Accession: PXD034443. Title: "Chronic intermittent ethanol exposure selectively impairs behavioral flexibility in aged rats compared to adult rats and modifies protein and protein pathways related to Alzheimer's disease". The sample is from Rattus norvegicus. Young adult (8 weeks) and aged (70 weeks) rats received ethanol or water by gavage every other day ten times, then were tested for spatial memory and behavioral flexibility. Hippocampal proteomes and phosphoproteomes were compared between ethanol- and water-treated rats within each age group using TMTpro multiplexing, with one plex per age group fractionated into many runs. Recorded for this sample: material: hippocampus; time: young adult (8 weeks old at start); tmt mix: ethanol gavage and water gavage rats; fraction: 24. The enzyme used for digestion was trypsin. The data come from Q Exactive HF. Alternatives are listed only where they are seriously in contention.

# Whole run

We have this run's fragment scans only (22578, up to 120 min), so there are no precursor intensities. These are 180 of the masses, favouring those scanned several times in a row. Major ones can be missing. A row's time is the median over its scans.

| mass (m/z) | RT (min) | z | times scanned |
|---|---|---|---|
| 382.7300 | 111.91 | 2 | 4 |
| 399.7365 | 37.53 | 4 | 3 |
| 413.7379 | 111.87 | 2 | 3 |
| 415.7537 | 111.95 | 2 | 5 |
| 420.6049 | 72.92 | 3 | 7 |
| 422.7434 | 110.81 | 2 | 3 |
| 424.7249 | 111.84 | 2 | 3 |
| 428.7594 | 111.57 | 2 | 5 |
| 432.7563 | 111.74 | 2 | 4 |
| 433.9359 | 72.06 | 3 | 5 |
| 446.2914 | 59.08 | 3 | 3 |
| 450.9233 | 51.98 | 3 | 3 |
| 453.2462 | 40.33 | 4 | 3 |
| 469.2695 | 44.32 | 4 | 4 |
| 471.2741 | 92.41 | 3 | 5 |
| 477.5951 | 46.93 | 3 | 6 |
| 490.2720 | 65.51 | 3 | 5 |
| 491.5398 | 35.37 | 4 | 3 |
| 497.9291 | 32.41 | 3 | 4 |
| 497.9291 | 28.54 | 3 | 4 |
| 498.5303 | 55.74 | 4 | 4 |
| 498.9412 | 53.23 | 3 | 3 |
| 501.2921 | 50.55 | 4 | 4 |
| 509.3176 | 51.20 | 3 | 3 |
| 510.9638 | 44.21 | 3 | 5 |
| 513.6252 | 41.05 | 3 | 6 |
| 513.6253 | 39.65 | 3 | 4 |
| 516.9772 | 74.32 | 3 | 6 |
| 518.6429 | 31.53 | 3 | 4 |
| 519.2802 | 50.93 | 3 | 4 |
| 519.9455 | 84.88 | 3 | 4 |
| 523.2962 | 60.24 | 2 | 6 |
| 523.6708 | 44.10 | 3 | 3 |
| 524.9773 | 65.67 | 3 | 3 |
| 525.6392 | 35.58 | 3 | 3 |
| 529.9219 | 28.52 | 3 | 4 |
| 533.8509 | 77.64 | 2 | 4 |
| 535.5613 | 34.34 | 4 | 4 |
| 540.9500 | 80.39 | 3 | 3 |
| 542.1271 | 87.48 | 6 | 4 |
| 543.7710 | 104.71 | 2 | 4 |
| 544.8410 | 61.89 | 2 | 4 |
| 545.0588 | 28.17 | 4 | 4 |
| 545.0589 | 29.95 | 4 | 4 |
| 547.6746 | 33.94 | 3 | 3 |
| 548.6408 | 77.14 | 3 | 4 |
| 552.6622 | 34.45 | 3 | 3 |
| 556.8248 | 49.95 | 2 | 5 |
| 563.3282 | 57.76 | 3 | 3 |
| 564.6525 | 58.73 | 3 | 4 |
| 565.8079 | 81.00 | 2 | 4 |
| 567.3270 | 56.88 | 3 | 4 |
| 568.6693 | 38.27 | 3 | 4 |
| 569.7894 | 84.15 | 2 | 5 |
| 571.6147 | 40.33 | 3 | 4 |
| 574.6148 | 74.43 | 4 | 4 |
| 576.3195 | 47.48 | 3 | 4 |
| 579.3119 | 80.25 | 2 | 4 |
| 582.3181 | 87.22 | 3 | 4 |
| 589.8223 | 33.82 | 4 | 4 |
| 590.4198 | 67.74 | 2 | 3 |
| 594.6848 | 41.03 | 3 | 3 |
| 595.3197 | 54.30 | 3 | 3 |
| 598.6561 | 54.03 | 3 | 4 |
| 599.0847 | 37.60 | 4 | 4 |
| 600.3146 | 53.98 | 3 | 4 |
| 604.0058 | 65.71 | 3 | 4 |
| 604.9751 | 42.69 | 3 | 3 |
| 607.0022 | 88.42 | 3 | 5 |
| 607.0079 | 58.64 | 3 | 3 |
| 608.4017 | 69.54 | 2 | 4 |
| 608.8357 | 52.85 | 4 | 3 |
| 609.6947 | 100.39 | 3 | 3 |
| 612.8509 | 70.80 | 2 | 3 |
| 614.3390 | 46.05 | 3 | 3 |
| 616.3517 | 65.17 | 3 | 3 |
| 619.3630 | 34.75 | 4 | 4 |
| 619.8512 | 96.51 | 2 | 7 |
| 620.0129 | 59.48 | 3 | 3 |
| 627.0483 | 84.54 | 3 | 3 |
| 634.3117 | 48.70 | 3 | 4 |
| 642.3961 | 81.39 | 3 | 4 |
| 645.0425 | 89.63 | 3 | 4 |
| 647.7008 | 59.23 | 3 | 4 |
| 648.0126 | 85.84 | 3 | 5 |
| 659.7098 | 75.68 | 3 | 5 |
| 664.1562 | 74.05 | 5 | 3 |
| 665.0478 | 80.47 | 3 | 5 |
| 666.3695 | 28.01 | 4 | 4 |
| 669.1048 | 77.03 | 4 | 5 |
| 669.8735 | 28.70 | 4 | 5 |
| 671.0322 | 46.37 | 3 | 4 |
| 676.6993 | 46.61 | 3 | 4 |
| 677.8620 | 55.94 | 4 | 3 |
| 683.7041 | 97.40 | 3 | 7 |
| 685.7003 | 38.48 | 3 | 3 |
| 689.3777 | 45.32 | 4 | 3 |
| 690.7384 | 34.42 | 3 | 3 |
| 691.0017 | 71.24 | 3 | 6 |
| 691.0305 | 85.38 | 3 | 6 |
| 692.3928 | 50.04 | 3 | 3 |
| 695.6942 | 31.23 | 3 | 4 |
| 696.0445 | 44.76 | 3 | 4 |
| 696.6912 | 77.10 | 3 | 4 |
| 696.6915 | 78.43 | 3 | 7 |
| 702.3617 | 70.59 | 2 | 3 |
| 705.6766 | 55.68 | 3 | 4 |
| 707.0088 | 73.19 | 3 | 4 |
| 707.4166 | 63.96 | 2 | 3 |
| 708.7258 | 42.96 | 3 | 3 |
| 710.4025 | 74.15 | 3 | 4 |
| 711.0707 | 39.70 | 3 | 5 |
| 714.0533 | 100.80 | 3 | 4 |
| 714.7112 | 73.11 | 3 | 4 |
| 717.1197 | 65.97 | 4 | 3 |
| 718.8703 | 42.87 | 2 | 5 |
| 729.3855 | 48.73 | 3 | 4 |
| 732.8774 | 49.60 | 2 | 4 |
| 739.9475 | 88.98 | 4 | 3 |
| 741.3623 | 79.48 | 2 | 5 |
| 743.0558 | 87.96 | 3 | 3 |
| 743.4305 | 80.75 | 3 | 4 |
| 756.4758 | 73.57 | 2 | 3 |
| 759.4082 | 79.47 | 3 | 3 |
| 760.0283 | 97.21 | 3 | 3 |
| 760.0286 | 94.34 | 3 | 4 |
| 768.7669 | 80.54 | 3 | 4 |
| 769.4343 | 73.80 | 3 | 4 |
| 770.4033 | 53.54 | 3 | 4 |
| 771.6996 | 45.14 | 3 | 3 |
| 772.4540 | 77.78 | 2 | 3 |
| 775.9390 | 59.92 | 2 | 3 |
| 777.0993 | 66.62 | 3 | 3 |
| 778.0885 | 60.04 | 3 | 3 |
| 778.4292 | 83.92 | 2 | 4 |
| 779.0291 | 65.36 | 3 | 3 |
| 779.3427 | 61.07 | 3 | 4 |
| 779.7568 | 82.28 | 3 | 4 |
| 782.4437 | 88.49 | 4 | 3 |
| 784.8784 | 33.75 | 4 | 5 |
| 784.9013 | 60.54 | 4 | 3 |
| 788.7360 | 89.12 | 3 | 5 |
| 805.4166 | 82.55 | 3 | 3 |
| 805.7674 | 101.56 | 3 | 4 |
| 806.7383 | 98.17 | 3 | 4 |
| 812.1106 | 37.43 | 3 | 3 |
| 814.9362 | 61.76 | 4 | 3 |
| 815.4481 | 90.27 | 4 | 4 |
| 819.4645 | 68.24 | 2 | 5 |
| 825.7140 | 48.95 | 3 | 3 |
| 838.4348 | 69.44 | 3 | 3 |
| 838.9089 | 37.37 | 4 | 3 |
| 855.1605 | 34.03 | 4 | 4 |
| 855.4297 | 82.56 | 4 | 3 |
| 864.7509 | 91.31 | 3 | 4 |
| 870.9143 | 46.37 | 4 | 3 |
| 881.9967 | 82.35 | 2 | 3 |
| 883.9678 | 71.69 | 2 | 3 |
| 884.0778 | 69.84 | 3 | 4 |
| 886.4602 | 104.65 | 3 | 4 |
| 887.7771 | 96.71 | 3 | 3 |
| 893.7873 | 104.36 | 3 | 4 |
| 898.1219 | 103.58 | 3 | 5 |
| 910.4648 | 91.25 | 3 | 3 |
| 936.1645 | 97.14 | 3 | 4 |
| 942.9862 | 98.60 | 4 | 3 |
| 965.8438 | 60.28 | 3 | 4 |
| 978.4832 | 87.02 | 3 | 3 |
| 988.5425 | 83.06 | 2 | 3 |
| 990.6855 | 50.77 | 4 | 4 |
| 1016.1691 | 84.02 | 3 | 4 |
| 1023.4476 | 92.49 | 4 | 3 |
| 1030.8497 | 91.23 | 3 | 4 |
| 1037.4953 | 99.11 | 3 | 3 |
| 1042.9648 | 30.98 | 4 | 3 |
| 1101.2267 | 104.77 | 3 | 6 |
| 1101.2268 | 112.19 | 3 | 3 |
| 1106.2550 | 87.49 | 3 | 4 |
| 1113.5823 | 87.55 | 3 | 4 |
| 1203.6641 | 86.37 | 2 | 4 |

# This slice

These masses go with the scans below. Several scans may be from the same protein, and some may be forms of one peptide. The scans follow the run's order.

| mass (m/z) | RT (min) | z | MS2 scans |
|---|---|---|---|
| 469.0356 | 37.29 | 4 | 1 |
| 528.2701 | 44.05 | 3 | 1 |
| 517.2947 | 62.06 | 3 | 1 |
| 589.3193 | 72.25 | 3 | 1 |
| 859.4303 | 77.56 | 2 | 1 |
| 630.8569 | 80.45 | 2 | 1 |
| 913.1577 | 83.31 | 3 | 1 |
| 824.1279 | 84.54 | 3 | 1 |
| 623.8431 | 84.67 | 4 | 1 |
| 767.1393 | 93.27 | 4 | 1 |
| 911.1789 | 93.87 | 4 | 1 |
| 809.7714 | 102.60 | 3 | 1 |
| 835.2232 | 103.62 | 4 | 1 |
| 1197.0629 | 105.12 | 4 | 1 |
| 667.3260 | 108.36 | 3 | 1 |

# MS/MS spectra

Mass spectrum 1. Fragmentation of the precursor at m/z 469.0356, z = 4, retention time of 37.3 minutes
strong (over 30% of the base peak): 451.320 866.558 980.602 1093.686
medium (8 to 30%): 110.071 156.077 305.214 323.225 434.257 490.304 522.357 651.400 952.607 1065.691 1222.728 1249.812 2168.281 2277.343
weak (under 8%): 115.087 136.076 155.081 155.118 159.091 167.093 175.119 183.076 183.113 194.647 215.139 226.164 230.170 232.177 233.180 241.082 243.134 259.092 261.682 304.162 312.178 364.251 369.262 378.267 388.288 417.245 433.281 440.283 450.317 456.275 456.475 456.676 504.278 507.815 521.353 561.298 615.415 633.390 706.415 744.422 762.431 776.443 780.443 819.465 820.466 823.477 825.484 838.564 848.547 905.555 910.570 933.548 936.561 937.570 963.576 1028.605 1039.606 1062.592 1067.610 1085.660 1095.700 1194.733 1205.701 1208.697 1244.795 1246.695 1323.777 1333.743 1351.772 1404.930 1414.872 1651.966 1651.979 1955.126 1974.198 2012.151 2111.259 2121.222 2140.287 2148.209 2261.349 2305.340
Peak assignments:
215.139  internal-LE-CO
226.164  y1++
241.082  internal-EE-H2O
243.134  internal-LE
259.092  internal-EE
261.682  y2++
305.214  tag ion
434.257  b1
451.320  y1
522.357  y2
633.390  y3-H2O
651.400  y3
762.431  y4-H2O
780.443  y4
838.564  a2
848.547  b2-H2O
866.558  b2
952.607  a3
963.576  b3-NH3
980.602  b3
1065.691  a4
1093.686  b4
1194.733  a5
1205.701  b5-NH3
1222.728  b5
1323.777  a6
1351.772  b6
Peptide: [TMTpro]-EK[TMTpro]NLEEAK[TMTpro] 99%

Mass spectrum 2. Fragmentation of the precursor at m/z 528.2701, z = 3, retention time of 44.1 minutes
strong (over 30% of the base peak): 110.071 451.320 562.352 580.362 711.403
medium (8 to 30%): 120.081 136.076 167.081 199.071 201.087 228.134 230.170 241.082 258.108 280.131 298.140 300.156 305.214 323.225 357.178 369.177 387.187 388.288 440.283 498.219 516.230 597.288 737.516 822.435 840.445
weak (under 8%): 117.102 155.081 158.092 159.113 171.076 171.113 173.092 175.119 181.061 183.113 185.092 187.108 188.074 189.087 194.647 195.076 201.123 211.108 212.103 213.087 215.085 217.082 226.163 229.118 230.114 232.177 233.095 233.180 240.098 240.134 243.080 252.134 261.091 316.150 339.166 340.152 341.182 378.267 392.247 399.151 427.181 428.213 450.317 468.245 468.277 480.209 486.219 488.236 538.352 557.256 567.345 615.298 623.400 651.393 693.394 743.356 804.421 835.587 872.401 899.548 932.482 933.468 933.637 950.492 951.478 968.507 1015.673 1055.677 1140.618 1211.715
Peak assignments:
159.113  internal-SV-CO
171.113  internal-VA
173.092  internal-AE-CO
187.108  internal-SV
189.087  a2
199.071  b2-H2O
201.087  internal-AE
201.123  internal-EV-CO
211.108  internal-EV-H2O
217.082  b2
226.163  y1++
228.134  internal-VQ
229.118  internal-EV
230.114  internal-QE-CO
233.095  internal-EM-CO
240.098  internal-QE-H2O
243.080  internal-EM-H2O
258.108  internal-QE
261.091  internal-EM
298.140  b3-H2O
300.156  internal-VAE
305.214  tag ion
316.150  b3
339.166  internal-EVQ-H2O
357.178  internal-EVQ
369.177  b4-H2O
387.187  b4
428.213  internal-AEVQ
451.320  y1
486.219  internal-EVQE
488.236  a5
498.219  b5-H2O
516.230  b5
562.352  y2-H2O
580.362  y2
597.288  b6-H2O
615.298  b6
693.394  y3-H2O
711.403  y3
743.356  b7
822.435  y4-H2O
840.445  y4
872.401  b8
950.492  y5-H2O
951.478  y5-NH3
968.507  y5
Peptide: ESVAEVQEMEK[TMTpro] 99%

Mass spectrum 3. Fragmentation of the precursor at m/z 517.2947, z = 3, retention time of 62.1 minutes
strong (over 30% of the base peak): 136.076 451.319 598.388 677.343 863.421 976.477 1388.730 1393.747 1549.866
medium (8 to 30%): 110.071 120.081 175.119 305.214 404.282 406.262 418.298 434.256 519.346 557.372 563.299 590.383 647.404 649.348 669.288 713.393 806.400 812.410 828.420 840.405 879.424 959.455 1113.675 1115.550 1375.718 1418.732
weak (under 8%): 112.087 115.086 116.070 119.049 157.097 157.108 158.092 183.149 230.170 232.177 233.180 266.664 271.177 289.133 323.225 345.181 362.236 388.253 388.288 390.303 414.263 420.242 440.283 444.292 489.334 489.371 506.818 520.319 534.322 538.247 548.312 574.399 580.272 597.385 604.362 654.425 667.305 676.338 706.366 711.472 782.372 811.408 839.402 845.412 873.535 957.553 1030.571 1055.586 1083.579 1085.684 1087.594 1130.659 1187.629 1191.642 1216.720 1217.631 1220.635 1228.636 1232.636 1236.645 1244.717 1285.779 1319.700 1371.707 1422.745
Peak assignments:
112.087  Imm-R-NH3
157.108  y1-H2O
158.092  y1-NH3
175.119  y1
289.133  y2-NH3
305.214  tag ion
390.303  a1
418.298  b1
506.818  b6++
538.247  y4
557.372  b2-NH3
574.399  b2
654.425  b3-NH3
669.288  y5
782.372  y6
879.424  y7
959.455  y8-NH3
976.477  y8
1085.684  a7
1113.675  b7
1115.550  y9-NH3
1216.720  a8
1244.717  b8
1549.866  parent
Peptide: [TMTpro]-LRPPIMTMMR 99%

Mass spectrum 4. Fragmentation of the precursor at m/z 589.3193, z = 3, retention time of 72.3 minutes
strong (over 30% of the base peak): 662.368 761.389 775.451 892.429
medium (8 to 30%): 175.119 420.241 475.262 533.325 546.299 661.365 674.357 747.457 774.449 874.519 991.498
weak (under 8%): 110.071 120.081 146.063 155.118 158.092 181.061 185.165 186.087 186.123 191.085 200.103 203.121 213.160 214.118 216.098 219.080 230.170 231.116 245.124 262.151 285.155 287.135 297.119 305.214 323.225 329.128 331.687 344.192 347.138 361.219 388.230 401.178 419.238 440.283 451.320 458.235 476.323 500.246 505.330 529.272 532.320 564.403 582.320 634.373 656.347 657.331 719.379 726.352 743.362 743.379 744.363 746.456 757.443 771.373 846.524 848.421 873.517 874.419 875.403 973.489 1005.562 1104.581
Peak assignments:
158.092  y1-NH3
175.119  y1
185.165  internal-LV-CO
186.087  internal-AN
186.123  internal-NV-CO
191.085  internal-MS-CO
200.103  internal-QA
203.121  internal-VM-CO
213.160  internal-LV
214.118  internal-NV
216.098  internal-SQ
219.080  internal-MS
231.116  internal-VM
245.124  y2-NH3
262.151  y2
285.155  internal-ANV
287.135  internal-SQA
305.214  tag ion
329.128  internal-MSQ-H2O
344.192  y3-NH3
347.138  internal-MSQ
361.219  y3
401.178  internal-SQAN
420.241  b1
458.235  y4-NH3
475.262  y4
505.330  a2
529.272  y5-NH3
533.325  b2
546.299  y5
634.373  a3
656.347  y6-H2O
657.331  y6-NH3
662.368  b3
674.357  y6
743.379  y7-H2O
744.363  y7-NH3
747.457  a4
757.443  b4-H2O
761.389  y7
775.451  b4
846.524  a5
874.419  y8-H2O
874.519  b5
875.403  y8-NH3
892.429  y8
973.489  y9-H2O
991.498  y9
1005.562  b6
1104.581  y10
Peptide: [TMTpro]-DIELVMSQANVSR 99%

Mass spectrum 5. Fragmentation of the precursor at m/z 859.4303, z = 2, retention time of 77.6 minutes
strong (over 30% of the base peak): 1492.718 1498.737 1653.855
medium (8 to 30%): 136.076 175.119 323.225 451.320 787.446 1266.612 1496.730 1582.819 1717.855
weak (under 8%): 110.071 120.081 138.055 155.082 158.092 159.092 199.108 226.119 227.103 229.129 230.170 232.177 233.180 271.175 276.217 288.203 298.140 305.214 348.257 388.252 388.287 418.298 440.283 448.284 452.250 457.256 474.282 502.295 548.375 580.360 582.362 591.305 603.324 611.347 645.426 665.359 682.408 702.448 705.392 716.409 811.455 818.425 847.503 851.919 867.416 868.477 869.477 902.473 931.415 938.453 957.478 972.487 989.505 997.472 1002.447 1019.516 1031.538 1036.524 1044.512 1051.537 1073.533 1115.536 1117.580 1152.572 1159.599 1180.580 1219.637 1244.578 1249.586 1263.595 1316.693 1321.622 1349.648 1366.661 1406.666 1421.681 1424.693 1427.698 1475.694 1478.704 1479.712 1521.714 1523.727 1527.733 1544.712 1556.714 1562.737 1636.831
Peak assignments:
136.076  Imm-Y
158.092  y1-NH3
159.092  Imm-W
175.119  y1
271.175  y2-NH3
288.203  y2
305.214  tag ion
452.250  b1
457.256  y3-NH3
474.282  y3
502.295  b2-CH4SO
603.324  y4
665.359  b3-CH4SO
716.409  y5
787.446  y6
867.416  b5-CH4SO
902.473  y7
931.415  b5
938.453  b6-CH4SO
972.487  y8-NH3
989.505  y8
1002.447  b6
1051.537  b7-CH4SO
1115.536  b7
1152.572  y9
1180.580  b8-CH4SO
1244.578  b8
1249.586  y10-NH3
1266.612  y10
1366.661  b9-CH4SO
1717.855  parent
Peptide: [TMTpro]-M[Oxidation]NYSDAIEWLR 99%

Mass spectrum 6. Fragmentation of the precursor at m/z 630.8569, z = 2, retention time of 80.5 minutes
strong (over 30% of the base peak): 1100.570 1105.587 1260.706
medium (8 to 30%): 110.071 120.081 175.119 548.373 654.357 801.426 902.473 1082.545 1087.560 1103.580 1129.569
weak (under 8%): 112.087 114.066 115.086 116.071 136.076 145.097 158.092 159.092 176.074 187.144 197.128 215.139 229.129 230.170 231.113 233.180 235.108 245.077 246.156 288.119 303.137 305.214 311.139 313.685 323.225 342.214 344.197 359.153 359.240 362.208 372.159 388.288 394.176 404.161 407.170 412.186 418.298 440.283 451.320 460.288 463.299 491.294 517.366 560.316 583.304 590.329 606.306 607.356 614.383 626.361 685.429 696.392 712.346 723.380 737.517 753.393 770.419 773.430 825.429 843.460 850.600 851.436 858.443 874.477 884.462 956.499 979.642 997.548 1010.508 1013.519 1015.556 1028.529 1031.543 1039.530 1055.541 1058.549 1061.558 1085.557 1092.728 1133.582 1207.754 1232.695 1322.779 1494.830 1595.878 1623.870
Peak assignments:
112.087  Imm-R-NH3
120.081  Imm-F
136.076  Imm-Y
158.092  y1-NH3
159.092  Imm-W
175.119  y1
229.129  y2-NH3
246.156  y2
305.214  tag ion
342.214  y3-NH3
344.197  internal-FTL-H2O
359.240  y3
362.208  internal-FTL
394.176  internal-YFT-H2O
412.186  internal-YFT
460.288  y4
463.299  a1
491.294  b1
590.329  y5-NH3
607.356  y5
626.361  a2
654.357  b2
753.393  y6-NH3
770.419  y6
773.430  a3
801.426  b3
874.477  a4
884.462  b4-H2O
902.473  b4
997.548  b5-H2O
1015.556  b5
1260.706  parent
Peptide: [TMTpro]-WYFTLAR 99%

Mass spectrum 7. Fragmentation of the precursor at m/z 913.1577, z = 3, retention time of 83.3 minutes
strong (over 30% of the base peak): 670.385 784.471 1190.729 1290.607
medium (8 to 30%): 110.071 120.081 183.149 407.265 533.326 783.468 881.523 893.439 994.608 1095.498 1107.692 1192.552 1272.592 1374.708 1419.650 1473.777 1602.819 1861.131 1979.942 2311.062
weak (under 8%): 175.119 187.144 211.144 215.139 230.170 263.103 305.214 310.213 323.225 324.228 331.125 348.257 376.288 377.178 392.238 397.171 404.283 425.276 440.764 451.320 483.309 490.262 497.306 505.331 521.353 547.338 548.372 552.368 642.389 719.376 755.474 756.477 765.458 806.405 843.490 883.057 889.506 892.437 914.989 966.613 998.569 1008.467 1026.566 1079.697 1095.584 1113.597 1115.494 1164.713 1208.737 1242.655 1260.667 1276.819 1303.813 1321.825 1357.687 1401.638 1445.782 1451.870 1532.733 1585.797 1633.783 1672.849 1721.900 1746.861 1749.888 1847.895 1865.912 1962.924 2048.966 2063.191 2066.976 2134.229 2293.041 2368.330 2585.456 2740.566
Peak assignments:
110.071  Imm-H
175.119  y1
305.214  tag ion
376.288  a1
377.178  y3
392.238  b4++
404.283  b1
440.764  b5++
490.262  y4
497.306  b6++
505.331  a2
533.326  b2
642.389  a3
670.385  b3
755.474  a4
765.458  b4-H2O
783.468  b4
892.437  y8
Peptide: [TMTpro]-VEHLPLLTIEPPSDSSVELSDR 90%

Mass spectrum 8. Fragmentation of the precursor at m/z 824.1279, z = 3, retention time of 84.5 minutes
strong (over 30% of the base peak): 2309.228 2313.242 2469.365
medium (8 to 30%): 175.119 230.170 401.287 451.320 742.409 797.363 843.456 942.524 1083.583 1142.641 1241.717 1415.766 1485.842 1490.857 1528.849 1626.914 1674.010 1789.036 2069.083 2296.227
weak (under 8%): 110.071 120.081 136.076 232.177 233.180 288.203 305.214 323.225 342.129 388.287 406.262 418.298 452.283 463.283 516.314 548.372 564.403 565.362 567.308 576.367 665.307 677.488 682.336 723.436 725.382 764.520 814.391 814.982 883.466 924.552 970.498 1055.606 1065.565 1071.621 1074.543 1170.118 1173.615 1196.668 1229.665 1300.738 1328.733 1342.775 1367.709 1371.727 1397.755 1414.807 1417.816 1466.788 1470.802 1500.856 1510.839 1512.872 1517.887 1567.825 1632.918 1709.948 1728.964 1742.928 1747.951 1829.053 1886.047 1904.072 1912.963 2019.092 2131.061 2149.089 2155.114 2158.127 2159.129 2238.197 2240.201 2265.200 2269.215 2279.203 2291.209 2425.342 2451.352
Peak assignments:
120.081  Imm-F
175.119  y1
288.203  y2
305.214  tag ion
342.129  internal-PED
401.287  y3
452.283  b1
516.314  y4
567.308  b2
682.336  b3
725.382  y6-NH3
742.409  y6
797.363  b4
843.456  y7
942.524  y8
1055.606  y9
1083.583  b14-NH3++
1142.641  y10
1229.665  b5
1241.717  y11
1300.738  a6
1328.733  b6
1397.755  b7-H2O
1415.766  b7
1500.856  a8
1510.839  b8-H2O
1528.849  b8
1674.010  y12
1728.964  b10
1789.036  y13
1886.047  y14-H2O
1904.072  y14
2019.092  y15
Peptide: [TMTpro]-FDDDK[TMTpro]VSIVTPEDILR 99%

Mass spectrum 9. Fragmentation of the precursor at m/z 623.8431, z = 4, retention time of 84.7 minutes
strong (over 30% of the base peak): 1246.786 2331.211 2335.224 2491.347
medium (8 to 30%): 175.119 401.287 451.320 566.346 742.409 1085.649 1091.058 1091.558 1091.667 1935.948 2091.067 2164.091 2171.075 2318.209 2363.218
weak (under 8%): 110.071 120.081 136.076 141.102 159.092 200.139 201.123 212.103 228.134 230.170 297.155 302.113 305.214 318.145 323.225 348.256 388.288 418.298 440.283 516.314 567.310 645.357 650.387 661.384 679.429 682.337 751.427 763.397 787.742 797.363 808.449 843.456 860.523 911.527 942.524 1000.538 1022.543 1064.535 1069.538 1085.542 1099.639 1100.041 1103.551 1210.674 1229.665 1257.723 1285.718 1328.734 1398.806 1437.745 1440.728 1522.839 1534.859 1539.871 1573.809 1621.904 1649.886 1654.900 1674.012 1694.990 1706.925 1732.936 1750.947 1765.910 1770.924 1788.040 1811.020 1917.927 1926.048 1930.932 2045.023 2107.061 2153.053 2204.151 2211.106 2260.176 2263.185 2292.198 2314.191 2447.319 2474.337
Peak assignments: no assignments
Peptide: none found

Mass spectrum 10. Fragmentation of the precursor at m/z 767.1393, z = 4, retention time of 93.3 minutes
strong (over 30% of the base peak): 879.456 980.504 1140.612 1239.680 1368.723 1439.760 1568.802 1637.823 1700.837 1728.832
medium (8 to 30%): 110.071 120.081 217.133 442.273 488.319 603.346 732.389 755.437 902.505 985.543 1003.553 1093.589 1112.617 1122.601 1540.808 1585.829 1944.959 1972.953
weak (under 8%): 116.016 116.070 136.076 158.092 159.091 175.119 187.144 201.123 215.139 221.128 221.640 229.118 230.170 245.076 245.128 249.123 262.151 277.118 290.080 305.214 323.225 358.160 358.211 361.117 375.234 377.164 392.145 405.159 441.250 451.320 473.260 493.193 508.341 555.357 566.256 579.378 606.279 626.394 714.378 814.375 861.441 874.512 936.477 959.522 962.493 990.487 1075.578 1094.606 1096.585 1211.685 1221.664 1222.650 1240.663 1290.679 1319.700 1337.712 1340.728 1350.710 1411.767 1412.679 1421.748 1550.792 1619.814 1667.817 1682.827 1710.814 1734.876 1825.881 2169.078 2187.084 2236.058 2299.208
Peak assignments:
110.071  Imm-H
120.081  Imm-F
158.092  y1-NH3
175.119  y1
187.144  internal-LT-CO
201.123  internal-LS
215.139  internal-LT
217.133  internal-PF-CO
221.128  internal-FT-CO
221.640  b1++
229.118  internal-VE
245.076  internal-ED
245.128  internal-PF
249.123  internal-FT
262.151  y2
277.118  internal-EF
290.080  internal-EC[Carbamidomethyl]
305.214  tag ion
358.160  internal-EDL
358.211  y3-NH3
361.117  internal-AEC[Carbamidomethyl]
375.234  y3
392.145  internal-FED
405.159  internal-C[Carbamidomethyl]PF
442.273  b1
488.319  y4
493.193  internal-TFED
555.357  b2
603.346  y5
626.394  b3
714.378  y6-H2O
732.389  y6
755.437  b4
861.441  y7-H2O
874.512  a5
879.456  y7
902.505  b5
962.493  y8-H2O
980.504  y8
985.543  b6-H2O
1003.553  b6
1075.578  y9-H2O
1093.589  y9
1112.617  a7
1122.601  b7-H2O
1140.612  b7
1211.685  a8
1221.664  b8-H2O
1222.650  y10-H2O
1239.680  b8
1240.663  y10
1319.700  y11-H2O
1337.712  y11
1340.728  a9
1350.710  b9-H2O
1368.723  b9
1411.767  a10
1421.748  b10-H2O
1439.760  b10
1540.808  a11
1550.792  b11-H2O
1568.802  b11
1700.837  a12
1710.814  b12-H2O
1728.832  b12
1825.881  b13
1944.959  a14
1972.953  b14
2169.078  b16-H2O
2187.084  b16
Peptide: [TMTpro]-HLAEFTHVEAEC[Carbamidomethyl]PFLTFEDLLSR 99%

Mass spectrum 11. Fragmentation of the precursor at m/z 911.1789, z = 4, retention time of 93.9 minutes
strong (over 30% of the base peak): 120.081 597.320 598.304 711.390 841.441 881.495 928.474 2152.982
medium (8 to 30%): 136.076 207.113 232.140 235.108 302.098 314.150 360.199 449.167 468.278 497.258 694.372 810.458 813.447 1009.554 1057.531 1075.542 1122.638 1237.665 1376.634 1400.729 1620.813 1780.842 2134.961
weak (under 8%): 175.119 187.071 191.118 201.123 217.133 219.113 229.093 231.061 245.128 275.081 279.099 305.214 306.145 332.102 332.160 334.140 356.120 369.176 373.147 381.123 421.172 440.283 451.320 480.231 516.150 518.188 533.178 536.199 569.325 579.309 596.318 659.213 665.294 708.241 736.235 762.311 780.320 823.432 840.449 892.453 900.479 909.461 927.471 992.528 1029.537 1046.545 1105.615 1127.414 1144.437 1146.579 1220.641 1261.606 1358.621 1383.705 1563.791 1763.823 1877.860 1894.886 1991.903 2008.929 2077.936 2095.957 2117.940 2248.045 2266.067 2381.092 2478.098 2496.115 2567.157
Peak assignments:
120.081  Imm-F
136.076  Imm-Y
175.119  y1
187.071  internal-AD
191.118  internal-FA-CO
207.113  internal-FS-CO
217.133  internal-PF-CO
219.113  internal-FA
229.093  internal-NN
231.061  internal-DD
232.140  y2
235.108  internal-FS
245.128  internal-PF
275.081  internal-NC[Carbamidomethyl]
279.099  internal-YD
302.098  internal-ADD
305.214  tag ion
306.145  internal-SFA
314.150  internal-PFS-H2O
332.102  internal-NC[Carbamidomethyl]G
332.160  internal-PFS
334.140  internal-FAD
360.199  y3
373.147  internal-GSNN
381.123  internal-C[Carbamidomethyl]GY
421.172  internal-SFAD
440.283  a1
449.167  internal-FADD
468.278  b1
480.231  y4-NH3
497.258  y4
569.325  a2
579.309  b2-H2O
597.320  b2
598.304  y5
665.294  internal-PFSFAD
694.372  b3
711.390  y6
810.458  y7
813.447  a4
823.432  b4-H2O
841.441  b4
881.495  y8
900.479  a5
928.474  b5
992.528  y9-NH3
1009.554  y9
1057.531  b6-H2O
1075.542  b6
1105.615  y10-NH3
1122.638  y10
1146.579  b7
1220.641  y11-NH3
1237.665  y11
1261.606  b8
1358.621  b9-H2O
1376.634  b9
1383.705  y12-NH3
1400.729  y12
1563.791  y13
1620.813  y14
1763.823  y15-NH3
1780.842  y15
1877.860  y16-NH3
1894.886  y16
1991.903  y17-NH3
2008.929  y17
2077.936  y18-H2O
2095.957  y18
2134.961  y19-H2O
2152.982  y19
2248.045  y20-H2O
2266.067  y20
2381.092  y21
2478.098  y22-H2O
2496.115  y22
2567.157  y23
Peptide: [TMTpro]-YEPFSFADDIGSNNC[Carbamidomethyl]GYYDLQAVLTHQGR 99%

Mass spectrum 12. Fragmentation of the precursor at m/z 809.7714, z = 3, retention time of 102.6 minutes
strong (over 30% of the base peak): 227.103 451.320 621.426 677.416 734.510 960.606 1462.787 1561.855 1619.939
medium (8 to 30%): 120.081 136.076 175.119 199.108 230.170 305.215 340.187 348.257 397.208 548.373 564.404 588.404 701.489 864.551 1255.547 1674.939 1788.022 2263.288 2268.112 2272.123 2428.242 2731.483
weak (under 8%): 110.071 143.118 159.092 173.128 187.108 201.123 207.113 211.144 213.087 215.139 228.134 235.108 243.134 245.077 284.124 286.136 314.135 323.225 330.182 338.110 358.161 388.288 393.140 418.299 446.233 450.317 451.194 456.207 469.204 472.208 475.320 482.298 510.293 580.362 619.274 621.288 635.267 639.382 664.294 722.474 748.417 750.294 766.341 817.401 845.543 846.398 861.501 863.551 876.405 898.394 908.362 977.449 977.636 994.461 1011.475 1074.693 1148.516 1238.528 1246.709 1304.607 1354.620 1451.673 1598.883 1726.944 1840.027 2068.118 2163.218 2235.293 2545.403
Peak assignments:
120.081  Imm-F
136.076  Imm-Y
207.113  a2
235.108  b2
305.215  tag ion
330.182  b3-H2O
340.187  internal-LPE
358.161  internal-LED
393.140  internal-DYN
397.208  internal-PELG
451.320  y1
472.208  internal-NLED
510.293  internal-PELGI
564.404  y2
621.288  b6
621.426  y3
734.510  y4
766.341  b7-H2O
845.543  y5-H2O
863.551  y5
898.394  b8
960.606  y6
994.461  b9-NH3
1011.475  b9
1238.528  b11-NH3
1255.547  b11
1354.620  b12
Peptide: FSISADYNLEDVLPELGIK[TMTpro] 99%

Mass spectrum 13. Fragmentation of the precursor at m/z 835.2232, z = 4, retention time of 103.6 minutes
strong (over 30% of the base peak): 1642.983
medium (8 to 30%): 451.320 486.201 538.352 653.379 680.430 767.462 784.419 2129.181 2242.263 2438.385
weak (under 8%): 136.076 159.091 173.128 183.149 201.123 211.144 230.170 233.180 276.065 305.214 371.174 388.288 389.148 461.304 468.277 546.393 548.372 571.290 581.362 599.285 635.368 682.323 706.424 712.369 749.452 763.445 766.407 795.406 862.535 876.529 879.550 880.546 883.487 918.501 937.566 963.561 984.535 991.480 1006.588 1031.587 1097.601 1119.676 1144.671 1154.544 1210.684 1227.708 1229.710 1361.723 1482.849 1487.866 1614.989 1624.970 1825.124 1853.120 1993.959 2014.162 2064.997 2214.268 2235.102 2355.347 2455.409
Peak assignments:
136.076  Imm-Y
173.128  internal-SL-CO
183.149  internal-PL-CO
201.123  internal-SL
211.144  internal-PL
276.065  internal-C[Carbamidomethyl]D
305.214  tag ion
371.174  internal-PLC[Carbamidomethyl]
389.148  internal-LC[Carbamidomethyl]D
451.320  y1
468.277  b1
486.201  internal-PLC[Carbamidomethyl]D
538.352  y2
546.393  internal-IK[TMTpro]
581.362  b2
599.285  internal-PLC[Carbamidomethyl]DL
635.368  y3-H2O
653.379  y3
680.430  b3
706.424  internal-C[Carbamidomethyl]IK[TMTpro]
712.369  internal-PLC[Carbamidomethyl]DLL
749.452  b4-H2O
763.445  internal-GC[Carbamidomethyl]IK[TMTpro]
766.407  y4-H2O
767.462  b4
784.419  y4
862.535  b5-H2O
880.546  b5
883.487  y5
937.566  b6
984.535  y6
1097.601  b7
1210.684  b8
1614.989  a9
1624.970  b9-H2O
1642.983  b9
1825.124  a11
1853.120  b11
2438.385  b16-NH3
2455.409  b16
Peptide: [TMTpro]-YLVSLGC[Carbamidomethyl]IK[TMTpro]PLC[Carbamidomethyl]DLLTVMDSK[TMTpro] 99%

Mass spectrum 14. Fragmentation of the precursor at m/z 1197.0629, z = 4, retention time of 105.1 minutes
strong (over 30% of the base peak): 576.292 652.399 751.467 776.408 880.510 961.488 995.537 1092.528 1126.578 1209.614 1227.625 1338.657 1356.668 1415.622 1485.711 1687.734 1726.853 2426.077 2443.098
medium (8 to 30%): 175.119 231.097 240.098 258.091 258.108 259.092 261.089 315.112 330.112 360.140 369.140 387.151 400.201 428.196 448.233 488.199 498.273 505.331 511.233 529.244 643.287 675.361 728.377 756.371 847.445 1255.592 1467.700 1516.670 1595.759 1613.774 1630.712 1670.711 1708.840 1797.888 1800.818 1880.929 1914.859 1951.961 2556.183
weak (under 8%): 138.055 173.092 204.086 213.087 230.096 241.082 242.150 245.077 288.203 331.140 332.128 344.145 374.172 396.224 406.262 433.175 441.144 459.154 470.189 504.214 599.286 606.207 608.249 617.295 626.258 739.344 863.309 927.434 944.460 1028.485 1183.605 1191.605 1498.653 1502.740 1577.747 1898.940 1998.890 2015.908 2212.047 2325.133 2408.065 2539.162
Peak assignments:
173.092  internal-AT
175.119  y1
213.087  internal-TE-H2O
230.096  internal-PC[Carbamidomethyl]-CO
231.097  internal-TE
240.098  internal-EQ-H2O
241.082  internal-EE-H2O
242.150  internal-QL
245.077  internal-ED
258.091  internal-PC[Carbamidomethyl]
258.108  internal-EQ
259.092  internal-EE
261.089  internal-ME
288.203  y2
315.112  internal-PC[Carbamidomethyl]G
331.140  internal-C[Carbamidomethyl]GL
332.128  internal-AME
344.145  internal-VED
360.140  internal-TEE
369.140  internal-EEQ-H2O
374.172  internal-MEL
387.151  internal-EEQ
406.262  b1
428.196  internal-LPC[Carbamidomethyl]G
433.175  internal-TAME
448.233  y3
488.199  internal-TEEQ
505.331  b2
529.244  internal-PC[Carbamidomethyl]GLT
576.292  y4
643.287  internal-PC[Carbamidomethyl]GLTN
652.399  b3
675.361  y5
751.467  b4
776.408  y6
847.445  y7
880.510  b5
944.460  y8-NH3
961.488  y8
995.537  b6
1092.528  y9
1126.578  b7
1209.614  b8-H2O
1227.625  b8
1255.592  y10
1338.657  b9-H2O
1356.668  b9
1415.622  y11
1467.700  b10-H2O
1485.711  b10
1498.653  y12-H2O
1516.670  y12
1577.747  y28-H2O++
1595.759  b11-H2O
1613.774  b11
1630.712  y13
1670.711  y14-NH3
1687.734  y14
1708.840  b12-H2O
1726.853  b12
1797.888  b13
1800.818  y15
1880.929  b14-H2O
1898.940  b14
1914.859  y16
1951.961  b15-H2O
1998.890  y17-NH3
2015.908  y17
2212.047  b17-H2O
2325.133  b18-H2O
2426.077  y21-NH3
2443.098  y21
2539.162  y22-NH3
2556.183  y22
Peptide: [TMTpro]-TVFVEDMTEEQLATAMELPC[Carbamidomethyl]GLTNLGNTC[Carbamidomethyl]YMNATVQC[Carbamidomethyl]IR 99%

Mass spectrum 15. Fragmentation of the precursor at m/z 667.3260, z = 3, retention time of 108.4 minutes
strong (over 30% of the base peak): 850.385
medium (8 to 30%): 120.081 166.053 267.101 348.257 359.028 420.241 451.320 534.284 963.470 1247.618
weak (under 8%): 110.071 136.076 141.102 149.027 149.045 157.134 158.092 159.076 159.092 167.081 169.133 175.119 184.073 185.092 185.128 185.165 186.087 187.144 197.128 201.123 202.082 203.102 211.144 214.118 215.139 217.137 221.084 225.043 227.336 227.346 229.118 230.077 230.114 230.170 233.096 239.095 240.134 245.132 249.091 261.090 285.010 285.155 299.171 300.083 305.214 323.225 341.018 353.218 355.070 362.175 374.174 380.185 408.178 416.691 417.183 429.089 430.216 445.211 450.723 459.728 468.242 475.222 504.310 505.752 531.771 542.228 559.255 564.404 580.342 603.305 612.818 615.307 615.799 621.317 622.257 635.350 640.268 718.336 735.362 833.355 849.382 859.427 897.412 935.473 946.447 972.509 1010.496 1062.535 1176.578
Peak assignments:
157.134  internal-AI-CO
158.092  internal-NA-CO
166.053  y1
184.073  internal-NS-H2O
185.128  internal-AI
186.087  internal-NA
187.144  internal-LT-CO
197.128  internal-LT-H2O
201.123  internal-DI-CO
202.082  internal-NS
203.102  y2-CH4SO
214.118  internal-VN
215.139  internal-LT
217.137  internal-IM-CO
229.118  internal-DI
230.077  internal-ND
233.096  internal-ME-CO
245.132  internal-IM
249.091  y2-H2O
261.090  internal-ME
267.101  y2
285.155  internal-VNA
299.171  internal-NAI
305.214  tag ion
362.175  y3-H2O
374.174  internal-IME
380.185  y3
420.241  b1
445.211  internal-AIME
475.222  internal-MELT
534.284  b2
603.305  b3-H2O
621.317  b3
622.257  y5-H2O
640.268  y5
718.336  b4-NH3
735.362  b4
833.355  b5-NH3
850.385  b5
935.473  a6
946.447  b6-NH3
963.470  b6
1062.535  b7
1176.578  b8
1247.618  b9
Peptide: [TMTpro]-N[Deamidated]NSNDIVNAIMELTM[Oxidation] 90%; [TMTpro]-NN[Deamidated]SNDIVNAIMELTM[Oxidation] 5%

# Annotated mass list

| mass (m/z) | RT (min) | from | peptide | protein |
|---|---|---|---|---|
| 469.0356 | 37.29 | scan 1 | [TMTpro]-EK[TMTpro]NLEEAK[TMTpro] | Nars1 |
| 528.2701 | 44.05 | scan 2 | ESVAEVQEMEK[TMTpro] | Iqsec1 |
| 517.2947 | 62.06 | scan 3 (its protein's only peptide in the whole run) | [TMTpro]-LRPPIMTMMR | Cyp51a1 (rests on one peptide) |
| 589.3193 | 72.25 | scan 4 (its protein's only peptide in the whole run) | [TMTpro]-DIELVMSQANVSR | Naca (rests on one peptide) |
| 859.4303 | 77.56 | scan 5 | [TMTpro]-M[Oxidation]NYSDAIEWLR | Nars1 |
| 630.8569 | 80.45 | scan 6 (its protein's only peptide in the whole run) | [TMTpro]-WYFTLAR | Msmo1 (rests on one peptide) |
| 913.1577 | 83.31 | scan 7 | [TMTpro]-VEHLPLLTIEPPSDSSVELSDR | Iqsec1 |
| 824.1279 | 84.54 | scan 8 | [TMTpro]-FDDDK[TMTpro]VSIVTPEDILR | Usp14 |
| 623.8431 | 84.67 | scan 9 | no label | - |
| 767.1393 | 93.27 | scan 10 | [TMTpro]-HLAEFTHVEAEC[Carbamidomethyl]PFLTFEDLLSR | Nars1 |
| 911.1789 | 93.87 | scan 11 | [TMTpro]-YEPFSFADDIGSNNC[Carbamidomethyl]GYYDLQAVLTHQGR | Usp14 |
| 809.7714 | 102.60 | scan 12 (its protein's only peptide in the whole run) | FSISADYNLEDVLPELGIK[TMTpro] | Serpina3n (rests on one peptide) |
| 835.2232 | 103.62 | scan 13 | [TMTpro]-YLVSLGC[Carbamidomethyl]IK[TMTpro]PLC[Carbamidomethyl]DLLTVMDSK[TMTpro] | Kpna6 |
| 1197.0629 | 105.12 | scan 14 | [TMTpro]-TVFVEDMTEEQLATAMELPC[Carbamidomethyl]GLTNLGNTC[Carbamidomethyl]YMNATVQC[Carbamidomethyl]IR | Usp14 |
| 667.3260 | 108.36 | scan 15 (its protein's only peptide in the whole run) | [TMTpro]-N[Deamidated]NSNDIVNAIMELTM[Oxidation] (site uncertain) | Naca (rests on one peptide) |

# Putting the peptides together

- Scans 1, 5 and 10: 3 peptides of Asparagine--tRNA ligase, cytoplasmic (Nars1, F1LPV0). These scans cover residues 103-110, 342-364 and 402-412 of its 559 residues.
- Scans 2 and 7: 2 peptides of IQ motif and Sec7 domain ArfGEF 1 (Iqsec1, A0ABK0M7V6). These scans cover residues 462-483 and 947-957 of its 1203 residues.
- Scans 4 and 15: 2 peptides of Nascent polypeptide associated complex subunit alpha (Naca, M0R9L0). These scans cover residues 2128-2140 and 2149-2163 of its 2163 residues.
- Scans 8, 11 and 14: 3 peptides of Ubiquitin carboxyl-terminal hydrolase (Usp14, Q5U2N2). These scans cover residues 86-124, 400-428 and 449-464 of its 493 residues.